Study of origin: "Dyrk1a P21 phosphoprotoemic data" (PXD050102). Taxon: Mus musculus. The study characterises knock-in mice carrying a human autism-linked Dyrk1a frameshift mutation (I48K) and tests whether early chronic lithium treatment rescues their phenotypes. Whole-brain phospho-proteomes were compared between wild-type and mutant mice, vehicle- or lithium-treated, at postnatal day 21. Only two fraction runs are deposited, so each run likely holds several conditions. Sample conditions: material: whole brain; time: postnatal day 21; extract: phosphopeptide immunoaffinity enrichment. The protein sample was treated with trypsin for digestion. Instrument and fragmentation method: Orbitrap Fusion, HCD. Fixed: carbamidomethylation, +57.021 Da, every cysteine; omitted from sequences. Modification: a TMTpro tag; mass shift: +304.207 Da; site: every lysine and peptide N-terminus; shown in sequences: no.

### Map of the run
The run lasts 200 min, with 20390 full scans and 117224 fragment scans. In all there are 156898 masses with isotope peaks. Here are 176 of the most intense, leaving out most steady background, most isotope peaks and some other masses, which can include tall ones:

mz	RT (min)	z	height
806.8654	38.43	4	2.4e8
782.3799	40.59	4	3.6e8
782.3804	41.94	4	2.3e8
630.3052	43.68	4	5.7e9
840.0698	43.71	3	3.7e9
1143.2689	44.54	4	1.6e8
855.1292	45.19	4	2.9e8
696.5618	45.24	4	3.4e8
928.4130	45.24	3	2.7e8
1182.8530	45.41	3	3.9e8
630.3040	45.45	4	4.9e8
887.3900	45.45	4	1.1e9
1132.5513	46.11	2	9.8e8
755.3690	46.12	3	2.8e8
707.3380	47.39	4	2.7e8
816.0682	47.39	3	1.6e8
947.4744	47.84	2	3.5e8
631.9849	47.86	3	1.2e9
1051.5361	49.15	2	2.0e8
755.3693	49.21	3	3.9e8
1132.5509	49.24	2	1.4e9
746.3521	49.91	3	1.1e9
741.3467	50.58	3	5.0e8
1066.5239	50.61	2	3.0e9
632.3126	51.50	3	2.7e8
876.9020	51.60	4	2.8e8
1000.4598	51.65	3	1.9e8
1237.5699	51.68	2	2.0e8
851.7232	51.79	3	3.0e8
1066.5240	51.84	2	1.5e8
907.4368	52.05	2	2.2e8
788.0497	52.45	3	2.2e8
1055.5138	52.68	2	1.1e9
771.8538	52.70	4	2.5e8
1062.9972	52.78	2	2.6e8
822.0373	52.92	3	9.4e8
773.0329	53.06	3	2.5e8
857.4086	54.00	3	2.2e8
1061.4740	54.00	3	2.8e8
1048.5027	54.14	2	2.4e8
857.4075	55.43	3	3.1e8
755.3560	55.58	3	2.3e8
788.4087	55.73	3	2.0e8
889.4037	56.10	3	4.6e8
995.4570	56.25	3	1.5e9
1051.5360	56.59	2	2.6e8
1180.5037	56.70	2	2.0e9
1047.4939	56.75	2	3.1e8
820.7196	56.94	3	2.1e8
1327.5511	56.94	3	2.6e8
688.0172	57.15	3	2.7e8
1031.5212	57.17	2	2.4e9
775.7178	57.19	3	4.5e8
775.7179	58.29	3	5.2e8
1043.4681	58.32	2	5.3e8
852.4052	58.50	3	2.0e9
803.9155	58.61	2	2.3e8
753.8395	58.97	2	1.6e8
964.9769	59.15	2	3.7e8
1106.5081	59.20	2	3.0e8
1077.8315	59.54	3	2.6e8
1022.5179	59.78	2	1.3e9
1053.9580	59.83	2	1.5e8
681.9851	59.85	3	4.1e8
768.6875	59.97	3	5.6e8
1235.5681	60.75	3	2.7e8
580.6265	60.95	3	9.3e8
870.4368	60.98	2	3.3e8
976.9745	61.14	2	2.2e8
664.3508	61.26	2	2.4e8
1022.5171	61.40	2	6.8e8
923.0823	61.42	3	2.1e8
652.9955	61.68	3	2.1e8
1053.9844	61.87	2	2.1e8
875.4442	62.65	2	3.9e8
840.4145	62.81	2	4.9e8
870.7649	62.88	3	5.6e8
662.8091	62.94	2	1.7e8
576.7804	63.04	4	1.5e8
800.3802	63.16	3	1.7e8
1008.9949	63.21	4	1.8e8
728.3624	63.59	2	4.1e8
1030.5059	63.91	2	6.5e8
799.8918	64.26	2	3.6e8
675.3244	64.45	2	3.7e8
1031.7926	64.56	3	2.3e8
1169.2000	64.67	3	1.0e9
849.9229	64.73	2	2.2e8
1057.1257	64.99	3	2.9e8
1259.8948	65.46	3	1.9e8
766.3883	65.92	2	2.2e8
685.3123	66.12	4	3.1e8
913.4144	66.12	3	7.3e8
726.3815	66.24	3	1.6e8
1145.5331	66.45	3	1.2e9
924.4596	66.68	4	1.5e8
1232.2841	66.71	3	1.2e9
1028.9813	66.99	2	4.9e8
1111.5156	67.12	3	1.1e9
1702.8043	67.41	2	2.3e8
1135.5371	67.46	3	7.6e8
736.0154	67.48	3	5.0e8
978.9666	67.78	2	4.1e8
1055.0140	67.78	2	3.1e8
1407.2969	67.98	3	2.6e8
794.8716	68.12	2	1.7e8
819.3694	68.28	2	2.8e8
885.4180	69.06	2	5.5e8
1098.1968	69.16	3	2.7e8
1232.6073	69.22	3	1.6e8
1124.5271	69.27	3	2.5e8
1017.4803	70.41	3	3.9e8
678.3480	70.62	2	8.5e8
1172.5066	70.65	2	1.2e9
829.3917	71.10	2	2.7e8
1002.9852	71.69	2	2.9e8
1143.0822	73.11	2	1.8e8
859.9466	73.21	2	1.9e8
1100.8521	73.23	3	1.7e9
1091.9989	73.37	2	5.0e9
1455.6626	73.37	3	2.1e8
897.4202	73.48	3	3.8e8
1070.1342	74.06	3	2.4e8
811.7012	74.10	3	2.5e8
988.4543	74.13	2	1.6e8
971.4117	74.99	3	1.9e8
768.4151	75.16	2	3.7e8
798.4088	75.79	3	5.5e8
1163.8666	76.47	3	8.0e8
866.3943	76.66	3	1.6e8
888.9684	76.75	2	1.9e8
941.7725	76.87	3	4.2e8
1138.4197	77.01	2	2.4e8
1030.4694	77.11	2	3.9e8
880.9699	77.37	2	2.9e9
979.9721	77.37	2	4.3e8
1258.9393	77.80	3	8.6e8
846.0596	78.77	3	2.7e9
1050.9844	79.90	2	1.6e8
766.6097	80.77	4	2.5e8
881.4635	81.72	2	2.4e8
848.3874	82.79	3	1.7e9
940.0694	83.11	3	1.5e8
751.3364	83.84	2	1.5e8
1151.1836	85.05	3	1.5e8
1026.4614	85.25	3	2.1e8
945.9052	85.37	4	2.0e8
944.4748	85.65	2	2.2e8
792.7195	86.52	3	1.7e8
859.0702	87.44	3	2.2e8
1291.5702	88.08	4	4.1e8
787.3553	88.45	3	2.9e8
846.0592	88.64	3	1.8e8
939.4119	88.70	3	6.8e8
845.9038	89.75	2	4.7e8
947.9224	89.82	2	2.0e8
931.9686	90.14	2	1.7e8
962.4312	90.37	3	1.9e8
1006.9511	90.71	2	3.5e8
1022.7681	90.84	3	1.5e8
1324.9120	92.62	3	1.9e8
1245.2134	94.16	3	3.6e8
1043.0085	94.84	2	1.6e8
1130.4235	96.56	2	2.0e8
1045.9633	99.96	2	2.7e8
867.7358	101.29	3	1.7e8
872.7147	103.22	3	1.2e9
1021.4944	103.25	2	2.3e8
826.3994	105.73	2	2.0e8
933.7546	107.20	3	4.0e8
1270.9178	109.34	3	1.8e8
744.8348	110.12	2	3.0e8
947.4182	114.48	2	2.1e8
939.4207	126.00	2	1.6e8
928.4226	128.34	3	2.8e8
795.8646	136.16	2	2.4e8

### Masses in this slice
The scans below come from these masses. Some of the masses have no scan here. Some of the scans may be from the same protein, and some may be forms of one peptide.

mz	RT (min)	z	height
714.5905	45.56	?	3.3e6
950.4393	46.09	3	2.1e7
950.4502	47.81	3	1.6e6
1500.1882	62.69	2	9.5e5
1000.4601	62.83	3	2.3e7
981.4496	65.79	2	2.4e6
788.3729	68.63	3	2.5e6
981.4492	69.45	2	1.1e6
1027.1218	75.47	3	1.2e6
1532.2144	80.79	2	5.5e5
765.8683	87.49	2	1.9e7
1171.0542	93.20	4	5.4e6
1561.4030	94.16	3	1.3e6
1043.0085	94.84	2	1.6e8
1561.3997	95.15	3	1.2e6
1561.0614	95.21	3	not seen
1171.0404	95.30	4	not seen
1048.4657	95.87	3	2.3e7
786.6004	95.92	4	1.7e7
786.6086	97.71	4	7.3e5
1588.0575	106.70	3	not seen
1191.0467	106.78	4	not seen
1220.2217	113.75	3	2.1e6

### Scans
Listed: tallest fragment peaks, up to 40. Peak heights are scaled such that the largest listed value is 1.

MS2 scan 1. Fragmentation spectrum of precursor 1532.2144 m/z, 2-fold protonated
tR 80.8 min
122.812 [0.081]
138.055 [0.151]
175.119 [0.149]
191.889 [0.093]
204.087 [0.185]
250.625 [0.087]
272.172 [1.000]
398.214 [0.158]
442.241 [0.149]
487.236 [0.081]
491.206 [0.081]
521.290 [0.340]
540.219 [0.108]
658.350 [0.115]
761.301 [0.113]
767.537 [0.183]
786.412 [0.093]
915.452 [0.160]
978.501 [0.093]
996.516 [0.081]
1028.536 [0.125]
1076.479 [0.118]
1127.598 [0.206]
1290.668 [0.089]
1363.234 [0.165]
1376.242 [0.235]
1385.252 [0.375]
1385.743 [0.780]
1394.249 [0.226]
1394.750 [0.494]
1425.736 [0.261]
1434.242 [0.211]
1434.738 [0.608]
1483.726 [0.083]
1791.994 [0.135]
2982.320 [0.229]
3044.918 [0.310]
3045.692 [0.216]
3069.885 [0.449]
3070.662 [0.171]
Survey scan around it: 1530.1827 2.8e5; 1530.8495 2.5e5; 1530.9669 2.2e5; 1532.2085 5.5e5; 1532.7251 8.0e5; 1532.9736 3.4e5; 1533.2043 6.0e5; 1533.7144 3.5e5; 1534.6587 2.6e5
Peak annotations: 175.119 [y1] | 272.172 [y2] | 540.219 [y4] | 521.290 [b2] | 658.350 [b3] | 786.412 [b5] | 915.452 [b6] | 1028.536 [b7] | 1127.598 [b8] | 1290.668 [b9] | 442.241 [y4-H3PO4] | 1076.479 [y10-H3PO4] | 1791.994 [b11-H3PO4]
Putative peptide: TDHGAEIVYKS[Phospho]PVVS[Phospho]GDTS[Phospho]PR - 95%
From: Microtubule-associated protein tau (Mapt, P10637)

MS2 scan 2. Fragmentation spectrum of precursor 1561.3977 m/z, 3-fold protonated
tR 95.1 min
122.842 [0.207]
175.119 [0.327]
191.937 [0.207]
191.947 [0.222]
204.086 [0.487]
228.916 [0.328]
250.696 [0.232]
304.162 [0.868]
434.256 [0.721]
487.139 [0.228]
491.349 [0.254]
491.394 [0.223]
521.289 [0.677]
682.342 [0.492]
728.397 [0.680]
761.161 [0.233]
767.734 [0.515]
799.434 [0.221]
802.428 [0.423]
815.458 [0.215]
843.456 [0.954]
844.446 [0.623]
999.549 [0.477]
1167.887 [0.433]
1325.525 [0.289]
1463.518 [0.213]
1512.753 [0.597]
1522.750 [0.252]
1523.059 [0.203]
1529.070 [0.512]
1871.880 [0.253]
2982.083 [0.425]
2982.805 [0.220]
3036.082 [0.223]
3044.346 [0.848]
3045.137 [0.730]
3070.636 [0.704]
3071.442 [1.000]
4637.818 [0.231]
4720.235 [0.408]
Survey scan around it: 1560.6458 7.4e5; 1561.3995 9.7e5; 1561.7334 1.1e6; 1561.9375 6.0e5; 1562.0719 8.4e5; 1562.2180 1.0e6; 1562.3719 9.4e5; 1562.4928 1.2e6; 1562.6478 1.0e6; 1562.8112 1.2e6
Peak annotations: 175.119 [y1] | 304.162 [y2] | 728.397 [y6] | 799.434 [y7] | 999.549 [y9] | 1512.753 [y14] | 434.256 [b1] | 521.289 [b2] | 843.456 [b5] | 3071.442 [b25-H3PO4] | 815.458 [a5]
Putative peptide: ESPPQPPADDGAEEPGSETSDAKST[Phospho]PTAEDVTAPLVDER via the M+1 peak - 25%; or ESPPQPPADDGAEEPGSETSDAKS[Phospho]TPTAEDVTAPLVDER via the M+1 peak - 10%; or ESPPQPPADDGAEEPGSETS[Phospho]DAKSTPTAEDVTAPLVDER via the M+1 peak - 10%; or ESPPQPPADDGAEEPGS[Phospho]ETSDAKSTPTAEDVTAPLVDER via the M+1 peak - 10%; or anything else - 45%
The doubt is over which residue is modified.
From: Microtubule-associated protein tau (Mapt, P10637), if the peptide is right

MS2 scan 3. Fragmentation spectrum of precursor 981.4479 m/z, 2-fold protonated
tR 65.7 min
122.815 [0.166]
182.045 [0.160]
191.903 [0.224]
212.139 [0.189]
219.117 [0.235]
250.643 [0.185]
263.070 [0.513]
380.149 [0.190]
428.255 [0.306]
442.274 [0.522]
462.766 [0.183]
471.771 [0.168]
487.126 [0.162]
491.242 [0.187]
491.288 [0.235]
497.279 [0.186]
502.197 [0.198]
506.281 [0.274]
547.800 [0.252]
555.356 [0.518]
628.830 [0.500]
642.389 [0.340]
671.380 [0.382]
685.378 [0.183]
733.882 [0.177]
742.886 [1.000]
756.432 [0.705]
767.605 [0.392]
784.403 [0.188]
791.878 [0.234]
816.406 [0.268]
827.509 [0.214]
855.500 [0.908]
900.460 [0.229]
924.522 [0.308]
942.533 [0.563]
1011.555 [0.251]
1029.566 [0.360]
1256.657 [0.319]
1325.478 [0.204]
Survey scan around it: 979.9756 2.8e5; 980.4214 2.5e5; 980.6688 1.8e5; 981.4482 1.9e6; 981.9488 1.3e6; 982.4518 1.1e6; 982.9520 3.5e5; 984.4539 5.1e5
Peak annotations: 380.149 [y3] | 442.274 [b1] | 555.356 [b2] | 642.389 [b3] | 756.432 [b4] | 855.500 [b5] | 942.533 [b6] | 1029.566 [b7] | 791.878 [b12 2+] | 924.522 [b6-H2O] | 1011.555 [b7-H2O] | 506.281 [b7-H2O 2+] | 1256.657 [b10-H3PO4] | 628.830 [b10-H3PO4 2+] | 685.378 [b11-H3PO4 2+] | 742.886 [b12-H3PO4 2+] | 816.406 [b13-H3PO4 2+] | 827.509 [a5] | 263.070 [int. DM[Oxidation]]
Putative peptide: HLSNVSSTGS[Phospho]IDM[Oxidation]VD - 45%; or HLSNVSS[Phospho]TGSIDM[Oxidation]VD - 25%; or HLSNVSST[Phospho]GSIDM[Oxidation]VD - 15%; or HLSNVS[Phospho]STGSIDM[Oxidation]VD - 15%
The doubt is over which residue is modified.
From: Microtubule-associated protein tau (Mapt, P10637)

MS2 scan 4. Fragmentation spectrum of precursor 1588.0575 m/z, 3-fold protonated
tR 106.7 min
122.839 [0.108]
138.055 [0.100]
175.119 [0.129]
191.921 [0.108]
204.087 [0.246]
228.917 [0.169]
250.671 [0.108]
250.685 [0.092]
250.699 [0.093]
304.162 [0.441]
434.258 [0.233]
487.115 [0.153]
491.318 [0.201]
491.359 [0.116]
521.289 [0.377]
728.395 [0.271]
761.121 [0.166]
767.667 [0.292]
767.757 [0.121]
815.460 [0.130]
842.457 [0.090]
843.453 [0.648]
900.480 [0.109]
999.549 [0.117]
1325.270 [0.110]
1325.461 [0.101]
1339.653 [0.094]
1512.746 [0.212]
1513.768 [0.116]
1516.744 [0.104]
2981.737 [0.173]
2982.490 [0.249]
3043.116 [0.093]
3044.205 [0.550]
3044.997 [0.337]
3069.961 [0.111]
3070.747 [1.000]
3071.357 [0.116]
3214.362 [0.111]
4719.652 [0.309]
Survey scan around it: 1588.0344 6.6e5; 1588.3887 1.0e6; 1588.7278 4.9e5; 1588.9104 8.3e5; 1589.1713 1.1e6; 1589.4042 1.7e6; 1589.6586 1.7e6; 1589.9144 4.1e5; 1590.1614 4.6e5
Peak annotations: 175.119 [y1] | 304.162 [y2] | 728.395 [y6] | 900.480 [y8] | 999.549 [y9] | 1512.746 [y14] | 434.258 [b1] | 521.289 [b2] | 843.453 [b5] | 815.460 [a5]
Putative peptide: ESPPQPPADDGAEEPGSETS[Phospho]DAKST[Phospho]PTAEDVTAPLVDER via the M+1 peak - 10%; or ESPPQPPADDGAEEPGS[Phospho]ETSDAKST[Phospho]PTAEDVTAPLVDER via the M+1 peak - 10%; or ESPPQPPADDGAEEPGSETSDAKS[Phospho]T[Phospho]PTAEDVTAPLVDER via the M+1 peak - 10%; or ESPPQPPADDGAEEPGSET[Phospho]SDAKST[Phospho]PTAEDVTAPLVDER via the M+1 peak - 5%; or anything else - 65%
The doubt is over which residue is modified.
From: Microtubule-associated protein tau (Mapt, P10637), if the peptide is right

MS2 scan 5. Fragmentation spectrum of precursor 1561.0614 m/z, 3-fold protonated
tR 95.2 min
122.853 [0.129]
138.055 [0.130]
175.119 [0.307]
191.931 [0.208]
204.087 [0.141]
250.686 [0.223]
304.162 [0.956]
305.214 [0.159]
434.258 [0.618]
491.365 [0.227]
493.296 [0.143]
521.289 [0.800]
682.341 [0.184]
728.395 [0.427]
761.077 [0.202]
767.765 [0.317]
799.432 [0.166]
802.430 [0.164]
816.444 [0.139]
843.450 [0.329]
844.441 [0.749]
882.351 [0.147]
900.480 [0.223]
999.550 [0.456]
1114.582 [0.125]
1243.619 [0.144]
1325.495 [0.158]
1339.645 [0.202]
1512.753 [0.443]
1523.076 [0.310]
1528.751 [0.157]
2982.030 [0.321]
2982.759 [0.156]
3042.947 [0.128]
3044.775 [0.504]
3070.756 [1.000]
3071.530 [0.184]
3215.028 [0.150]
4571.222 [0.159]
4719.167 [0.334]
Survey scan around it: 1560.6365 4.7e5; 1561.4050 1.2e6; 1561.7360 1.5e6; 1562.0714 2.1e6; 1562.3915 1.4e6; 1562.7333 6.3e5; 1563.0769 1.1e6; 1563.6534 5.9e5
Peak annotations: 175.119 [y1] | 304.162 [y2] | 728.395 [y6] | 799.432 [y7] | 900.480 [y8] | 999.550 [y9] | 1114.582 [y10] | 1243.619 [y11] | 1512.753 [y14] | 434.258 [b1] | 521.289 [b2] | 843.450 [b5] | 493.296 [a2] | 305.214 [whole tag]
Putative peptide: ESPPQPPADDGAEEPGSETSDAKST[Phospho]PTAEDVTAPLVDER - 35%; or ESPPQPPADDGAEEPGSETSDAKS[Phospho]TPTAEDVTAPLVDER - 15%; or ESPPQPPADDGAEEPGSETS[Phospho]DAKSTPTAEDVTAPLVDER - 15%; or ESPPQPPADDGAEEPGS[Phospho]ETSDAKSTPTAEDVTAPLVDER - 15%; or anything else - 20%
The doubt is over which residue is modified.
From: Microtubule-associated protein tau (Mapt, P10637), if the peptide is right

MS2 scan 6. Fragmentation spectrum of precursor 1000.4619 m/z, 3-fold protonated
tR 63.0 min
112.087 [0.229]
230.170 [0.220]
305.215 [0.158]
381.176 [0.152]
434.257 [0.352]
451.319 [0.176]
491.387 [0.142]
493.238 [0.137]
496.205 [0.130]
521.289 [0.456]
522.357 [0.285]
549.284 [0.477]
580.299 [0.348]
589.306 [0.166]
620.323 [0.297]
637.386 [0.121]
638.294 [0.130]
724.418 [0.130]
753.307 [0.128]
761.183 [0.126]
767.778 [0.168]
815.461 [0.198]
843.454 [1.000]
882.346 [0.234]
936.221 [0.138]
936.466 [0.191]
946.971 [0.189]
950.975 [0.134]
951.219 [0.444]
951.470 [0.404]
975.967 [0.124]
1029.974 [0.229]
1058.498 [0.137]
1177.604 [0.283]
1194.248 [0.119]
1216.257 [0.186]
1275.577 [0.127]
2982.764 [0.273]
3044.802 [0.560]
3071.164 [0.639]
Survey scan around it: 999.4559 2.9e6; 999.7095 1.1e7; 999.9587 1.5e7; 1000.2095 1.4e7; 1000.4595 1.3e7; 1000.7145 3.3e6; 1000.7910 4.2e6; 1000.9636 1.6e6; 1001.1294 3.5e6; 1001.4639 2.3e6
Peak annotations: 451.319 [y1] | 522.357 [y2] | 637.386 [y3] | 724.418 [y4] | 1275.577 [y9] | 638.294 [y9 2+] | 434.257 [b1] | 521.289 [b2] | 843.454 [b5] | 1177.604 [y9-H3PO4] | 589.306 [y9-H3PO4 2+] | 1029.974 [y18-H3PO4 2+] | 815.461 [a5] | 381.176 [int. PPAD] | 496.205 [int. PPADD] | 305.215 [whole tag]
Putative peptide: ESPPQPPADDGAEEPGS[Phospho]ETSDAK - 45%; or ESPPQPPADDGAEEPGSET[Phospho]SDAK - 40%; or anything else - 15%
The doubt is over which residue is modified.
From: Microtubule-associated protein tau (Mapt, P10637)

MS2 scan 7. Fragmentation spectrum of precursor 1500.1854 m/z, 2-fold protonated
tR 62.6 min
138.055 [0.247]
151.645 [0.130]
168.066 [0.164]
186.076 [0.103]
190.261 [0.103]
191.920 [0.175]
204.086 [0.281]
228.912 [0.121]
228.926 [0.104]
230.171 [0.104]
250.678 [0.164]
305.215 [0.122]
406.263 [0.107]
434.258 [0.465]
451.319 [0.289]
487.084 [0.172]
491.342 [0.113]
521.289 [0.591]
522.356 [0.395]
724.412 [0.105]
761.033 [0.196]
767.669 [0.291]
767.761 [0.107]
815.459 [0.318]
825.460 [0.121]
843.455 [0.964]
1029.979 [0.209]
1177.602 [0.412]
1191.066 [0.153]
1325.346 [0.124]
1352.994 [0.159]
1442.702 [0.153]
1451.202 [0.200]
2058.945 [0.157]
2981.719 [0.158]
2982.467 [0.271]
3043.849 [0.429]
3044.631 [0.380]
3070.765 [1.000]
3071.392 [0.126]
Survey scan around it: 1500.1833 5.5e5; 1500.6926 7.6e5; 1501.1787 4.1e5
Peak annotations: 451.319 [y1] | 522.356 [y2] | 724.412 [y4] | 825.460 [y5] | 434.258 [b1] | 521.289 [b2] | 843.455 [b5] | 1177.602 [y9-H3PO4] | 2058.945 [y18-H3PO4] | 1029.979 [y18-H3PO4 2+] | 1191.066 [y21-H3PO4 2+] | 406.263 [a1] | 815.459 [a5] | 1451.202 [p-H3PO4 2+] | 305.215 [whole tag]
Putative peptide: ESPPQPPADDGAEEPGS[Phospho]ETSDAK - 90%
From: Microtubule-associated protein tau (Mapt, P10637)

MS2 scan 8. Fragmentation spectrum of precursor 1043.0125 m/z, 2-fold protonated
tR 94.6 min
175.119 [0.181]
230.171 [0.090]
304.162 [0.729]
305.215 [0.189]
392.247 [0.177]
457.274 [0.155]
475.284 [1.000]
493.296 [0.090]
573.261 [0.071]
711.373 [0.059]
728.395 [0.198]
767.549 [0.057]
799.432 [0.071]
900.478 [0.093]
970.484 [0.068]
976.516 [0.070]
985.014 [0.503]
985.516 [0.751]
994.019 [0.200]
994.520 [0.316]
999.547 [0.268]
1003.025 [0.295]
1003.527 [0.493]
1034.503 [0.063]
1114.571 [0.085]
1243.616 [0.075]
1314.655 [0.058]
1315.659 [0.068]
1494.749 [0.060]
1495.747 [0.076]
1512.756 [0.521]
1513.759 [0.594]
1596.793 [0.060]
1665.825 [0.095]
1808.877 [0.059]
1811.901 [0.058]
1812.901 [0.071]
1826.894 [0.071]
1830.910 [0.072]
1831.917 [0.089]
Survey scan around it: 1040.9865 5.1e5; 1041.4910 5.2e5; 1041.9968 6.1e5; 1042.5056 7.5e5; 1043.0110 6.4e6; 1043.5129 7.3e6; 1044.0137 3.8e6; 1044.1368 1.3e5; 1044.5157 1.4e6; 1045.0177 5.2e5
Peak annotations: 175.119 [y1] | 304.162 [y2] | 728.395 [y6] | 799.432 [y7] | 900.478 [y8] | 999.547 [y9] | 1114.571 [y10] | 1243.616 [y11] | 1314.655 [y12] | 1512.756 [y14] | 392.247 [b1] | 573.261 [b2] | 711.373 [y6-NH3] | 1494.749 [y14-H2O] | 475.284 [b2-H3PO4] | 994.019 [p-H3PO4 2+] | 1034.503 [p-NH3 2+] | 305.215 [whole tag] | 994.520 [p-H3PO4 2+ M+1] | 1315.659 [y12 M+1] | 1495.747 [y14-H2O M+1] | 1513.759 [y14 M+1]
Putative peptide: ST[Phospho]PTAEDVTAPLVDER - 98%
From: Microtubule-associated protein tau (Mapt, P10637)

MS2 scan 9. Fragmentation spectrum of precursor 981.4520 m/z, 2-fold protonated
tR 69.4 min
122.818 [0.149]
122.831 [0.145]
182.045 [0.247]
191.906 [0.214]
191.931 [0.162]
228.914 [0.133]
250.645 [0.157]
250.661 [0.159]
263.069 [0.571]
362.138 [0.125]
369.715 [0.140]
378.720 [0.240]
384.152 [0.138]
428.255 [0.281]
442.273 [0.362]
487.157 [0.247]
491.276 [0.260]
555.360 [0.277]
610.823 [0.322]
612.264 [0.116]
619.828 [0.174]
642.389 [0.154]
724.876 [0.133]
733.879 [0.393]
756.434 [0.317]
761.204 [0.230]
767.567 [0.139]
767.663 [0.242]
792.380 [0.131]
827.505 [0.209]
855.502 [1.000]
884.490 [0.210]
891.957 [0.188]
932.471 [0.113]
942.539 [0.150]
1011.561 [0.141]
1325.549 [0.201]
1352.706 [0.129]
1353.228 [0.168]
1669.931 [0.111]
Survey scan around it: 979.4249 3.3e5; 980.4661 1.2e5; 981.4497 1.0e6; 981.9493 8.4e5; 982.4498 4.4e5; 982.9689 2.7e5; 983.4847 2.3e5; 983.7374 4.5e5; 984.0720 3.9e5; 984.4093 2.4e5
Peak annotations: 442.273 [b1] | 555.360 [b2] | 642.389 [b3] | 756.434 [b4] | 855.502 [b5] | 942.539 [b6] | 362.138 [y3-H2O] | 1011.561 [b7-H3PO4] | 827.505 [a5] | 932.471 [p-H3PO4 2+]
Putative peptide: HLSNVSS[Phospho]TGSIDM[Oxidation]VD - 50%; or HLSNVSSTGS[Phospho]IDM[Oxidation]VD - 30%; or HLSNVSST[Phospho]GSIDM[Oxidation]VD - 15%
The doubt is over which residue is modified.
From: Microtubule-associated protein tau (Mapt, P10637)

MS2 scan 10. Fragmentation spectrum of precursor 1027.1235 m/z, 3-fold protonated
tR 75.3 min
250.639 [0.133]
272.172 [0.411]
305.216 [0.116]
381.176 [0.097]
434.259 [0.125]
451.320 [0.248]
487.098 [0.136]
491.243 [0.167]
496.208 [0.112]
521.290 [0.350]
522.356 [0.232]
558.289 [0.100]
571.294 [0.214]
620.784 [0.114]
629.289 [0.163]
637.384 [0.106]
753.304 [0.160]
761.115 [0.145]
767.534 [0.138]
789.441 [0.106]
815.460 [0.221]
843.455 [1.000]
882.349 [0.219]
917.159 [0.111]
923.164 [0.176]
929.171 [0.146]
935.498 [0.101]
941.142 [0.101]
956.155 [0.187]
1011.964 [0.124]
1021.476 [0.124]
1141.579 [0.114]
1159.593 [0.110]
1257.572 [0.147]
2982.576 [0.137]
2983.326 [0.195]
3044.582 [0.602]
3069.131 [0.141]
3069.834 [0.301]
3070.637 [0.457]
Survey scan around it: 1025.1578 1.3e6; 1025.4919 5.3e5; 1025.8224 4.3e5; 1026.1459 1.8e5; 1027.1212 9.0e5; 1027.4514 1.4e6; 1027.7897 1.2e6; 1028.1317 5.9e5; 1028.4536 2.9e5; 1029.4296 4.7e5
Peak annotations: 451.320 [y1] | 522.356 [y2] | 637.384 [y3] | 434.259 [b1] | 521.290 [b2] | 843.455 [b5] | 1257.572 [y9-H3PO4] | 629.289 [y9-H3PO4 2+] | 815.460 [a5] | 381.176 [int. PPAD] | 496.208 [int. PPADD] | 305.216 [whole tag]
Putative peptide: ESPPQPPADDGAEEPGS[Phospho]ETS[Phospho]DAK - 45%; or ESPPQPPADDGAEEPGSET[Phospho]S[Phospho]DAK - 30%; or ESPPQPPADDGAEEPGS[Phospho]ET[Phospho]SDAK - 10%
The doubt is over which residue is modified.
From: Microtubule-associated protein tau (Mapt, P10637)

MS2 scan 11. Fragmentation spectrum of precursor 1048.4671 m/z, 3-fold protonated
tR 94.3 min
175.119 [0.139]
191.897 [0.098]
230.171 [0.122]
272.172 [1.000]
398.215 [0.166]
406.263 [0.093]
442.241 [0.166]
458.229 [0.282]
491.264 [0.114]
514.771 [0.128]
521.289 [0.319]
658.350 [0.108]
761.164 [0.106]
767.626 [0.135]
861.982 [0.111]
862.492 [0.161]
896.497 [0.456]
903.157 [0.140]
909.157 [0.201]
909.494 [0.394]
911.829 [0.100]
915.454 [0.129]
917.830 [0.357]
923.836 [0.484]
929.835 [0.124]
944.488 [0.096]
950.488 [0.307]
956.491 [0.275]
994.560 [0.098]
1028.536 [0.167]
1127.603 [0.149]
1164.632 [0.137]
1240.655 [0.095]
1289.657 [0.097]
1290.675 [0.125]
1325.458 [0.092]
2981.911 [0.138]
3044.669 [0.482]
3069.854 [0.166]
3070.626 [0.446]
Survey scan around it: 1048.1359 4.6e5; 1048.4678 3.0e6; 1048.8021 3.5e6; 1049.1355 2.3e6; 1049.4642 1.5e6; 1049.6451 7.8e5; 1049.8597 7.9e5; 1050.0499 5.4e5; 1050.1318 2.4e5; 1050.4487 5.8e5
Relative to scan 1, this peptide measures about 79.97 Da heavier. Recurring here: that scan's b2, b3, b6, b7, b8, b9, y1 and y2.
Peak annotations: 175.119 [y1] | 272.172 [y2] | 406.263 [b1] | 521.289 [b2] | 658.350 [b3] | 915.454 [b6] | 458.229 [b6 2+] | 1028.536 [b7] | 514.771 [b7 2+] | 1127.603 [b8] | 1290.675 [b9] | 861.982 [b10 2+] | 896.497 [b11-H3PO4 2+] | 994.560 [b13-H3PO4 2+] | 862.492 [b10 2+ M+1]
Putative peptide: TDHGAEIVYKS[Phospho]PVVS[Phospho]GDT[Phospho]S[Phospho]PR - 98%
From: Microtubule-associated protein tau (Mapt, P10637)

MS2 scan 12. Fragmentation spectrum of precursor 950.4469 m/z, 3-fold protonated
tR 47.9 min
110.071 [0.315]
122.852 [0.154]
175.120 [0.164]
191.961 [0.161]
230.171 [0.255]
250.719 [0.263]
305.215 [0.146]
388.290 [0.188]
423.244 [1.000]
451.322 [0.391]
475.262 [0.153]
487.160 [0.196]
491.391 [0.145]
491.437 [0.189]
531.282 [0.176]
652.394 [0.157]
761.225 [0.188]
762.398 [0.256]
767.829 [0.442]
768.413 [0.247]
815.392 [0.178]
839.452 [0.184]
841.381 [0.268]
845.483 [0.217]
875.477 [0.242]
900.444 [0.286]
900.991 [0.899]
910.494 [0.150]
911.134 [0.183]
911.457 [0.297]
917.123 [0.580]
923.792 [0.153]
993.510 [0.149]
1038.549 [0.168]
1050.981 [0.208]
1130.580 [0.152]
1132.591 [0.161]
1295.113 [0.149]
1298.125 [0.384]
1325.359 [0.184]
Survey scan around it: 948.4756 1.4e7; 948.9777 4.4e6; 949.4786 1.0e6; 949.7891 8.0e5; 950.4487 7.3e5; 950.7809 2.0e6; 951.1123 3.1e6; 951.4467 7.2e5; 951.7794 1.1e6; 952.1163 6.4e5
Peak annotations: 175.120 [y1] | 475.262 [y4] | 768.413 [y7] | 839.452 [y8] | 910.494 [y9] | 1038.549 [y10] | 762.398 [b5] | 875.477 [b6] | 110.071 [immonium H] | 305.215 [whole tag]
Putative peptide: AEEAGIGDT[Phospho]PNQEDQAAGHVTQAR - 90%
From: a variant or close relative of Microtubule-associated protein tau (Mapt, P10637)

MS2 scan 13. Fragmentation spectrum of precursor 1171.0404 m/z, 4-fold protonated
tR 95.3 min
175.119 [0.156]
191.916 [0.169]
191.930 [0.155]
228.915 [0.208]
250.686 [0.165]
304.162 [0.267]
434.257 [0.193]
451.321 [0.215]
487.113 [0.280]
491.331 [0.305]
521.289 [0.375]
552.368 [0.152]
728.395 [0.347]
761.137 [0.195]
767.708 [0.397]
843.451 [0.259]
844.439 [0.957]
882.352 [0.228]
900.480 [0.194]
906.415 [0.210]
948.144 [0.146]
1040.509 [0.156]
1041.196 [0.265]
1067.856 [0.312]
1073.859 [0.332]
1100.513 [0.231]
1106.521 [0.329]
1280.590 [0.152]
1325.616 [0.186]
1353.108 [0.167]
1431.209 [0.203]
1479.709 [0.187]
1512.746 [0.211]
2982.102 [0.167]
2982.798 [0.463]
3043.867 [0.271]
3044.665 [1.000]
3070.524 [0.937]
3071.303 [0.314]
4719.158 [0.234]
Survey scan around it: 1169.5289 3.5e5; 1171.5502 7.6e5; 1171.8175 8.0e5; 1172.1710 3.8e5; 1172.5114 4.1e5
Peak annotations: 175.119 [y1] | 304.162 [y2] | 728.395 [y6] | 900.480 [y8] | 1512.746 [y14] | 434.257 [b1] | 521.289 [b2] | 843.451 [b5]
Putative peptide: ESPPQPPADDGAEEPGSETSDAKST[Phospho]PTAEDVTAPLVDER - 25%; or ESPPQPPADDGAEEPGSETSDAKS[Phospho]TPTAEDVTAPLVDER - 10%; or ESPPQPPADDGAEEPGS[Phospho]ETSDAKSTPTAEDVTAPLVDER - 10%; or ESPPQPPADDGAEEPGSETS[Phospho]DAKSTPTAEDVTAPLVDER - 10%; or anything else - 45%
The doubt is over which residue is modified.
From: Microtubule-associated protein tau (Mapt, P10637), if the peptide is right

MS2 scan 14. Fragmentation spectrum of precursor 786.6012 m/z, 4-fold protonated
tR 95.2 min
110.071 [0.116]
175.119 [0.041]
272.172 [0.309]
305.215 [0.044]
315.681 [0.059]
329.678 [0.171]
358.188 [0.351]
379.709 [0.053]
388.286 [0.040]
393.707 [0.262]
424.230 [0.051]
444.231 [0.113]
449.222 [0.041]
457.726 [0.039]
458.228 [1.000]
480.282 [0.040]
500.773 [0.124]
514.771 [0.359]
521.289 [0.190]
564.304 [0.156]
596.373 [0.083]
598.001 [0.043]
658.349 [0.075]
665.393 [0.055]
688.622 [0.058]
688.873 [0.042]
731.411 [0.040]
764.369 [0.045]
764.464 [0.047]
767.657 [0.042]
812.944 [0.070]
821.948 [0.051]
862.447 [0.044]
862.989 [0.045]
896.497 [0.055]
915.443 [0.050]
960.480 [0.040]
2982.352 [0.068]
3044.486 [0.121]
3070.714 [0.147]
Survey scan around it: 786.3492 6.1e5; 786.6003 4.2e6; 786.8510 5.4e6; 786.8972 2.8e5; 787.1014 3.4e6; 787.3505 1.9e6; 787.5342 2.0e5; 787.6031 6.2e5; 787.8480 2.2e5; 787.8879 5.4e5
Same neutral mass as scan 11, in a different charge state. The peaks in common include scan 11's b2, b3, b6, b6 2+, b7 2+, y1 and y2.
Peak annotations: 175.119 [y1] | 272.172 [y2] | 521.289 [b2] | 658.349 [b3] | 329.678 [b3 2+] | 358.188 [b4 2+] | 393.707 [b5 2+] | 915.443 [b6] | 458.228 [b6 2+] | 514.771 [b7 2+] | 564.304 [b8 2+] | 449.222 [b6-H2O 2+] | 896.497 [b11-H3PO4 2+] | 596.373 [int. YK] | 110.071 [immonium H] | 305.215 [whole tag]
Putative peptide: TDHGAEIVYKS[Phospho]PVVS[Phospho]GDT[Phospho]S[Phospho]PR - 95%
From: Microtubule-associated protein tau (Mapt, P10637)

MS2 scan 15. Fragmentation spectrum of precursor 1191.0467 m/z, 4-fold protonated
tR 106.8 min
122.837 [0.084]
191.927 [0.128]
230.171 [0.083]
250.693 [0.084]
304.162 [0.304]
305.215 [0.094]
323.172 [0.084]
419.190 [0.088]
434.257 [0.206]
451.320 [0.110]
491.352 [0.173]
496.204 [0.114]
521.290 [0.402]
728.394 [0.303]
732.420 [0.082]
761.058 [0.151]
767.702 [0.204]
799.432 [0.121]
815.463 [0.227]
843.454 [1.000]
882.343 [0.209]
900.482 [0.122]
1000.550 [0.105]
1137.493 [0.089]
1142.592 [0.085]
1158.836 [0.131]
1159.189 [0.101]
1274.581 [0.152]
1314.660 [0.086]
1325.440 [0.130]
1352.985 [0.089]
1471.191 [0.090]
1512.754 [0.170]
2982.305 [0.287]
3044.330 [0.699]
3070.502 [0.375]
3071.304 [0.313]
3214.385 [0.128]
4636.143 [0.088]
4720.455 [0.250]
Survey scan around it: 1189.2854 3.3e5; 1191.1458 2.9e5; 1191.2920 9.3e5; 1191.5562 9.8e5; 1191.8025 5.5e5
Peak annotations: 304.162 [y2] | 419.190 [y3] | 728.394 [y6] | 799.432 [y7] | 900.482 [y8] | 1314.660 [y12] | 1512.754 [y14] | 434.257 [b1] | 521.290 [b2] | 843.454 [b5] | 815.463 [a5] | 323.172 [int. PPQ] | 496.204 [int. PPADD] | 305.215 [whole tag]
Putative peptide: ESPPQPPADDGAEEPGS[Phospho]ETSDAKST[Phospho]PTAEDVTAPLVDER - 20%; or ESPPQPPADDGAEEPGSETS[Phospho]DAKST[Phospho]PTAEDVTAPLVDER - 15%; or ESPPQPPADDGAEEPGS[Phospho]ETSDAKS[Phospho]TPTAEDVTAPLVDER - 10%; or ESPPQPPADDGAEEPGSETSDAKS[Phospho]T[Phospho]PTAEDVTAPLVDER - 10%; or anything else - 45%
The doubt is over which residue is modified.
From: Microtubule-associated protein tau (Mapt, P10637), if the peptide is right

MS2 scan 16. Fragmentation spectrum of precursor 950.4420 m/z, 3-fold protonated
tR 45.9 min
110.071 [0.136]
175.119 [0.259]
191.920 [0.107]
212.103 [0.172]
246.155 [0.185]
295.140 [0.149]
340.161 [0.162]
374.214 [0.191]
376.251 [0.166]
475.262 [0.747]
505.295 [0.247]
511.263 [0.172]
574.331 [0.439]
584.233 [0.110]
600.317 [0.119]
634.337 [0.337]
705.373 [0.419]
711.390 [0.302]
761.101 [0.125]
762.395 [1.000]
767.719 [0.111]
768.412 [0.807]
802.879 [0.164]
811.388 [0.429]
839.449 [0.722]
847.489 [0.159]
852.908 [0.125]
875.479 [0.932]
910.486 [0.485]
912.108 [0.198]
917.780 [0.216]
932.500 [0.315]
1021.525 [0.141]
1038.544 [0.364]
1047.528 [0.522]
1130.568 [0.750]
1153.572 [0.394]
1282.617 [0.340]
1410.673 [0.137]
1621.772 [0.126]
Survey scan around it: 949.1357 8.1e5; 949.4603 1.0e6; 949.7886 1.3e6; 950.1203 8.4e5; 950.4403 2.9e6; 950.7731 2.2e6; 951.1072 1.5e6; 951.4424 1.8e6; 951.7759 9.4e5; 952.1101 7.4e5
Same precursor as scan 12, but 2 min earlier. Recurring here: that scan's b5, b6, y1, y4, y7, y8, y9 and y10.
Peak annotations: 175.119 [y1] | 246.155 [y2] | 374.214 [y3] | 475.262 [y4] | 574.331 [y5] | 711.390 [y6] | 768.412 [y7] | 839.449 [y8] | 910.486 [y9] | 1038.544 [y10] | 1153.572 [y11] | 1282.617 [y12] | 1410.673 [y13] | 1621.772 [y15] | 811.388 [y15 2+] | 376.251 [b1] | 505.295 [b2] | 634.337 [b3] | 705.373 [b4] | 762.395 [b5] | 875.479 [b6] | 932.500 [b7] | 1047.528 [b8] | 1021.525 [y10-NH3] | 511.263 [y10-NH3 2+] | 802.879 [y15-NH3 2+] | 852.908 [y16-H3PO4 2+] | 1130.568 [b9-H3PO4] | 847.489 [a6] | 917.780 [p-H3PO4 3+] | 212.103 [int. PN] | 340.161 [int. PNQ] | 584.233 [int. PNQED] | 110.071 [immonium H]
Putative peptide: AEEAGIGDT[Phospho]PNQEDQAAGHVTQAR - 99%
From: a variant or close relative of Microtubule-associated protein tau (Mapt, P10637)

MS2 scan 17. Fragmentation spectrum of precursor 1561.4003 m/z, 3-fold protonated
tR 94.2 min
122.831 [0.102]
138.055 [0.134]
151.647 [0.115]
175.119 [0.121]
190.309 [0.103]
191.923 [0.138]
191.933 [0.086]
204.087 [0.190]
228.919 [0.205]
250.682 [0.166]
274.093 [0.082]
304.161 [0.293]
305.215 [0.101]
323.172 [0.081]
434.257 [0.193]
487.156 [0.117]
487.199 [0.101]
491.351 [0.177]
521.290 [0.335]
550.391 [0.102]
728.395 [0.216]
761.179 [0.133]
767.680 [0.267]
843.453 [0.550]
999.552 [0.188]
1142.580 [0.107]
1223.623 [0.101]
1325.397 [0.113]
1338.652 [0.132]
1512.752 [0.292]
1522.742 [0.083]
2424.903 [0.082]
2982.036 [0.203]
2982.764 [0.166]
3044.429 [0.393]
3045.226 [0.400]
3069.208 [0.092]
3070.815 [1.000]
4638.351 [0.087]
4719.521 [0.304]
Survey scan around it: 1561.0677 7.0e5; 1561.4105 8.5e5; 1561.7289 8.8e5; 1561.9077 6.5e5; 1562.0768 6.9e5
Peak annotations: 175.119 [y1] | 304.161 [y2] | 728.395 [y6] | 999.552 [y9] | 1512.752 [y14] | 1142.580 [y18 2+] | 434.257 [b1] | 521.290 [b2] | 843.453 [b5] | 1223.623 [b9] | 1338.652 [b10] | 323.172 [int. PPQ] | 305.215 [whole tag]
Putative peptide: ESPPQPPADDGAEEPGSETSDAKST[Phospho]PTAEDVTAPLVDER via the M+1 peak - 60%; or ESPPQPPADDGAEEPGSETSDAKS[Phospho]TPTAEDVTAPLVDER via the M+1 peak - 20%; or anything else - 20%
The doubt is over which residue is modified.
From: Microtubule-associated protein tau (Mapt, P10637)

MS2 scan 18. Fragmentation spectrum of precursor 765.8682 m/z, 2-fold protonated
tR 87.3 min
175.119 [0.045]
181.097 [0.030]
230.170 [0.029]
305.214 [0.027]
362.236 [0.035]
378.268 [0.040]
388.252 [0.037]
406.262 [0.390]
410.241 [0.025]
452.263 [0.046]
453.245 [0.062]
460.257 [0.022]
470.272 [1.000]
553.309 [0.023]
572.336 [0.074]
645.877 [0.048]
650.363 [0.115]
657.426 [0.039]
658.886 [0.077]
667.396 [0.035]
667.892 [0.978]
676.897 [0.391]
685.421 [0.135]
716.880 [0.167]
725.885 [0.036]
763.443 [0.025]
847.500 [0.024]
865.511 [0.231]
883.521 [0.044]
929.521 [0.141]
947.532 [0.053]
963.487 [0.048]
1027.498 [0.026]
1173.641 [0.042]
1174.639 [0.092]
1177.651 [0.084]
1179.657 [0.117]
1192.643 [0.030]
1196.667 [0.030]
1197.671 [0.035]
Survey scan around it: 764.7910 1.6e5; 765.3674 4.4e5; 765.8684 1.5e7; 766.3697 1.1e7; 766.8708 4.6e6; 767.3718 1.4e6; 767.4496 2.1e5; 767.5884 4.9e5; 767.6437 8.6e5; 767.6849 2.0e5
Peak annotations: 175.119 [y1] | 470.272 [y4] | 406.262 [b1] | 452.263 [y4-H2O] | 453.245 [y4-NH3] | 553.309 [y5-H3PO4] | 650.363 [y6-H3PO4] | 763.443 [y7-H3PO4] | 1027.498 [y9-H3PO4] | 572.336 [b3-H3PO4] | 685.421 [b4-H3PO4] | 963.487 [b6-H3PO4] | 378.268 [a1] | 716.880 [p-H3PO4 2+] | 305.214 [whole tag]
Putative peptide: TPS[Phospho]LPT[Phospho]PPTR - 65%; or T[Phospho]PSLPT[Phospho]PPTR - 30%
The doubt is over which residue is modified.
From: Microtubule-associated protein tau (Mapt, P10637)

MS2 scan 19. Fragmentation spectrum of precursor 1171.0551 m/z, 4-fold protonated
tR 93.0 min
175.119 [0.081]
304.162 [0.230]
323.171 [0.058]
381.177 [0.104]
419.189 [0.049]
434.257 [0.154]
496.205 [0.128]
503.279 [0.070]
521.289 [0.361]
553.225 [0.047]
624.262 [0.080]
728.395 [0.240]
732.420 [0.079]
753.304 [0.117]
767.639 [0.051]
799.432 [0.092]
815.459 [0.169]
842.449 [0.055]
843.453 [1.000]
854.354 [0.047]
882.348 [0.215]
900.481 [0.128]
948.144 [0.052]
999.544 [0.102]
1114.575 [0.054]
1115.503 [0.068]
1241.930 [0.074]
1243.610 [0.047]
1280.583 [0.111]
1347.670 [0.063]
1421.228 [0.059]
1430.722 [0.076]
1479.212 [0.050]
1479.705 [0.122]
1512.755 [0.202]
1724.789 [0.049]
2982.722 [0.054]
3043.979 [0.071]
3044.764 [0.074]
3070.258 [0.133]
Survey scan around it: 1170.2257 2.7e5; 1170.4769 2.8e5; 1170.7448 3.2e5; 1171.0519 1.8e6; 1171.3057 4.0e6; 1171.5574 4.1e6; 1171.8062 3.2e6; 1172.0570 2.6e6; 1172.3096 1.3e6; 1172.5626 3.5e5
Peak annotations: 175.119 [y1] | 304.162 [y2] | 419.189 [y3] | 728.395 [y6] | 799.432 [y7] | 900.481 [y8] | 999.544 [y9] | 1114.575 [y10] | 1243.610 [y11] | 1512.755 [y14] | 1479.212 [y25 2+] | 434.257 [b1] | 521.289 [b2] | 843.453 [b5] | 1724.789 [b14] | 503.279 [b2-H2O] | 815.459 [a5] | 323.171 [int. PPQ] | 381.177 [int. PPAD] | 496.205 [int. PPADD] | 553.225 [int. PPADDG] | 1479.705 [y25 2+ M+1]
Putative peptide: ESPPQPPADDGAEEPGSETSDAKST[Phospho]PTAEDVTAPLVDER - 30%; or ESPPQPPADDGAEEPGS[Phospho]ETSDAKSTPTAEDVTAPLVDER - 15%; or ESPPQPPADDGAEEPGSETS[Phospho]DAKSTPTAEDVTAPLVDER - 15%; or ESPPQPPADDGAEEPGSETSDAKS[Phospho]TPTAEDVTAPLVDER - 15%; or anything else - 25%
The doubt is over which residue is modified.
From: Microtubule-associated protein tau (Mapt, P10637), if the peptide is right

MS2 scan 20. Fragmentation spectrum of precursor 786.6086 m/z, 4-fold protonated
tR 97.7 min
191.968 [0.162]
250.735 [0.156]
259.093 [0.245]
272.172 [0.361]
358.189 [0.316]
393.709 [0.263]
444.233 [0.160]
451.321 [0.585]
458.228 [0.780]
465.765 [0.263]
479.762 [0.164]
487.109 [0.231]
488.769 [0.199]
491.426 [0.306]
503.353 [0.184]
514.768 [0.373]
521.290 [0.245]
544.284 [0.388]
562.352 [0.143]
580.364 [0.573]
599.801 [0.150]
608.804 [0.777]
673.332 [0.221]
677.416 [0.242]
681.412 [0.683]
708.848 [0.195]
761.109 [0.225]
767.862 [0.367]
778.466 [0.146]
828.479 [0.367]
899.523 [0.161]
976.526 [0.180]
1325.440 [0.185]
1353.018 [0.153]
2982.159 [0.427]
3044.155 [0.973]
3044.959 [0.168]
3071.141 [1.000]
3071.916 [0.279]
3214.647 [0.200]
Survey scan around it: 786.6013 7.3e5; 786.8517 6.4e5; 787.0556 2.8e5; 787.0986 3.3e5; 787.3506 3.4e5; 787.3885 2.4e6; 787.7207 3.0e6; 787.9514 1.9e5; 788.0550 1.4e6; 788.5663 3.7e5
Peak annotations: 272.172 [y2] | 521.290 [b2] | 358.189 [b4 2+] | 393.709 [b5 2+] | 458.228 [b6 2+] | 514.768 [b7 2+]
Putative peptide: TDHGAEIVYKS[Phospho]PVVS[Phospho]GDT[Phospho]S[Phospho]PR - 25%; or TDHGAEIVY[Phospho]KS[Phospho]PVVS[Phospho]GDTS[Phospho]PR - 5%; or anything else - 70%
The doubt is over which residue is modified.
From: Microtubule-associated protein tau (Mapt, P10637), if the peptide is right

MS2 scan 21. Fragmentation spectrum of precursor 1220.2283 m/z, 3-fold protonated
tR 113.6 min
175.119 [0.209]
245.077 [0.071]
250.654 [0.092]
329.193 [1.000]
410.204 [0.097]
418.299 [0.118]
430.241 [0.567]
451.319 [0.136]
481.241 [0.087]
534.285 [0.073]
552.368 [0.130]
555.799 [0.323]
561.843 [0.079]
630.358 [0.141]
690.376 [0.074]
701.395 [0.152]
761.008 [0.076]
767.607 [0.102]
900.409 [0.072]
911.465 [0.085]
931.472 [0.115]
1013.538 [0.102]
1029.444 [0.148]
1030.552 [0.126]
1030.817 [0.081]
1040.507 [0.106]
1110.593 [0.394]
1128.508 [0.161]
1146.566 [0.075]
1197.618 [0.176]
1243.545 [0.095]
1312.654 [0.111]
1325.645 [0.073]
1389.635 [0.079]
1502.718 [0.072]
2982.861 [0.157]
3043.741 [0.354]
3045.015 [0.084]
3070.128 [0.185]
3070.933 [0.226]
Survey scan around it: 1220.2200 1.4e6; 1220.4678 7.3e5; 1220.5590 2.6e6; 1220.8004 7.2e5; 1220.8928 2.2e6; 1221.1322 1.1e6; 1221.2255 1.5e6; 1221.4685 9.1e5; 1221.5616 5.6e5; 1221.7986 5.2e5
Peak annotations: 175.119 [y1] | 329.193 [y3] | 430.241 [y4] | 630.358 [y6] | 701.395 [y7] | 1013.538 [y10] | 1110.593 [y11] | 555.799 [y11 2+] | 1197.618 [y12] | 1312.654 [y13] | 418.299 [b1] | 900.409 [b5] | 1029.444 [b6] | 1128.508 [b7] | 1243.545 [b8] | 931.472 [b6-H3PO4] | 1389.635 [b10-H3PO4] | 1502.718 [b11-H3PO4] | 245.077 [int. DE] | 410.204 [int. PPSQ] | 481.241 [int. PPSQA]
Putative peptide: LGS[Phospho]EEEVDEDLTVDESSQDSPPSQASLTPGR - 99%
From: Microtubule-associated protein tau (Mapt, P10637)

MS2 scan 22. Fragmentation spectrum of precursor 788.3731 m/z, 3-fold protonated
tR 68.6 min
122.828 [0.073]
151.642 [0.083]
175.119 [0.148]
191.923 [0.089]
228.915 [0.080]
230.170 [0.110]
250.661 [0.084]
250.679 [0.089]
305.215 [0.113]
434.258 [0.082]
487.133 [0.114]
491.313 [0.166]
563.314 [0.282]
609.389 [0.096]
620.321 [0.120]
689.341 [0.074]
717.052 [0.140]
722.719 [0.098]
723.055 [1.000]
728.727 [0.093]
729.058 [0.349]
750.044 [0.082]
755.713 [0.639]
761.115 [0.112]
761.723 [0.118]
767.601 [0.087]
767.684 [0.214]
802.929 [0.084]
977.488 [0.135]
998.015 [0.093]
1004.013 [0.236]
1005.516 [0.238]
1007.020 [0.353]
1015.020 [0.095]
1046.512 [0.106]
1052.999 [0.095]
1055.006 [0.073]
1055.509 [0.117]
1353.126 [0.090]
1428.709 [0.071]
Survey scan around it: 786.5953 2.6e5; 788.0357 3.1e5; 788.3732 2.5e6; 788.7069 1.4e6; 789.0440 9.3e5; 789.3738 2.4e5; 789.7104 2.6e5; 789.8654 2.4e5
Peak annotations: 175.119 [y1] | 563.314 [y5] | 977.488 [y9] | 434.258 [b1] | 620.321 [b3] | 1046.512 [y10-H3PO4] | 689.341 [b4-H3PO4] | 755.713 [p-H3PO4 3+] | 305.215 [whole tag]
Putative peptide: EADS[Phospho]KS[Phospho]AVEDSTLSR - 99%
From: U7 snRNA-associated Sm-like protein LSm11 (Lsm11, Q8BUV6)

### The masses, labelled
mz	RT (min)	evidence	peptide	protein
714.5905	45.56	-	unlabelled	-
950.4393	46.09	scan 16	AEEAGIGDT[Phospho]PNQEDQAAGHVTQAR	a variant or close relative of Mapt
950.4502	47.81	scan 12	AEEAGIGDT[Phospho]PNQEDQAAGHVTQAR	a variant or close relative of Mapt
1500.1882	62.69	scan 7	ESPPQPPADDGAEEPGS[Phospho]ETSDAK	Mapt
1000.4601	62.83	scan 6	ESPPQPPADDGAEEPGS[Phospho]ETSDAK (site uncertain)	Mapt
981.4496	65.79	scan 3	HLSNVSSTGS[Phospho]IDM[Oxidation]VD (site uncertain)	Mapt
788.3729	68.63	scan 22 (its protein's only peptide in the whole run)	EADS[Phospho]KS[Phospho]AVEDSTLSR	Lsm11 (rests on one peptide)
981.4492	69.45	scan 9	HLSNVSS[Phospho]TGSIDM[Oxidation]VD (site uncertain)	Mapt
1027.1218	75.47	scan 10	ESPPQPPADDGAEEPGS[Phospho]ETS[Phospho]DAK (site uncertain)	Mapt
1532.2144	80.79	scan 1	TDHGAEIVYKS[Phospho]PVVS[Phospho]GDTS[Phospho]PR	Mapt
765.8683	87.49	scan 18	TPS[Phospho]LPT[Phospho]PPTR (site uncertain)	Mapt
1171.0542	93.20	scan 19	ESPPQPPADDGAEEPGSETSDAKST[Phospho]PTAEDVTAPLVDER (only a guess)	Mapt, if the peptide is right
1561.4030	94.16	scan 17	ESPPQPPADDGAEEPGSETSDAKST[Phospho]PTAEDVTAPLVDER via the M+1 peak (site uncertain)	Mapt
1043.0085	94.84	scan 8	ST[Phospho]PTAEDVTAPLVDER	Mapt
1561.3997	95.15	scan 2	ESPPQPPADDGAEEPGSETSDAKST[Phospho]PTAEDVTAPLVDER via the M+1 peak (only a guess)	Mapt, if the peptide is right
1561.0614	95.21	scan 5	ESPPQPPADDGAEEPGSETSDAKST[Phospho]PTAEDVTAPLVDER (only a guess)	Mapt, if the peptide is right
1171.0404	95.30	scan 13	ESPPQPPADDGAEEPGSETSDAKST[Phospho]PTAEDVTAPLVDER (only a guess)	Mapt, if the peptide is right
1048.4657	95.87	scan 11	TDHGAEIVYKS[Phospho]PVVS[Phospho]GDT[Phospho]S[Phospho]PR	Mapt
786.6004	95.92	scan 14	TDHGAEIVYKS[Phospho]PVVS[Phospho]GDT[Phospho]S[Phospho]PR	Mapt
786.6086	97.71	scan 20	TDHGAEIVYKS[Phospho]PVVS[Phospho]GDT[Phospho]S[Phospho]PR (only a guess)	Mapt, if the peptide is right
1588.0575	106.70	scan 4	ESPPQPPADDGAEEPGSETS[Phospho]DAKST[Phospho]PTAEDVTAPLVDER via the M+1 peak (only a guess)	Mapt, if the peptide is right
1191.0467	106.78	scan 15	ESPPQPPADDGAEEPGS[Phospho]ETSDAKST[Phospho]PTAEDVTAPLVDER (only a guess)	Mapt, if the peptide is right
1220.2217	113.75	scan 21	LGS[Phospho]EEEVDEDLTVDESSQDSPPSQASLTPGR	Mapt

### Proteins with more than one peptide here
- Scans 1, 3, 6, 7, 8, 9, 10, 11, 12, 14, 16, 17, 18 and 21: 8 peptides of Microtubule-associated protein tau (Mapt, P10637) or of its close relatives. Scans 2, 4, 5, 13, 15, 19 and 20 may belong here too.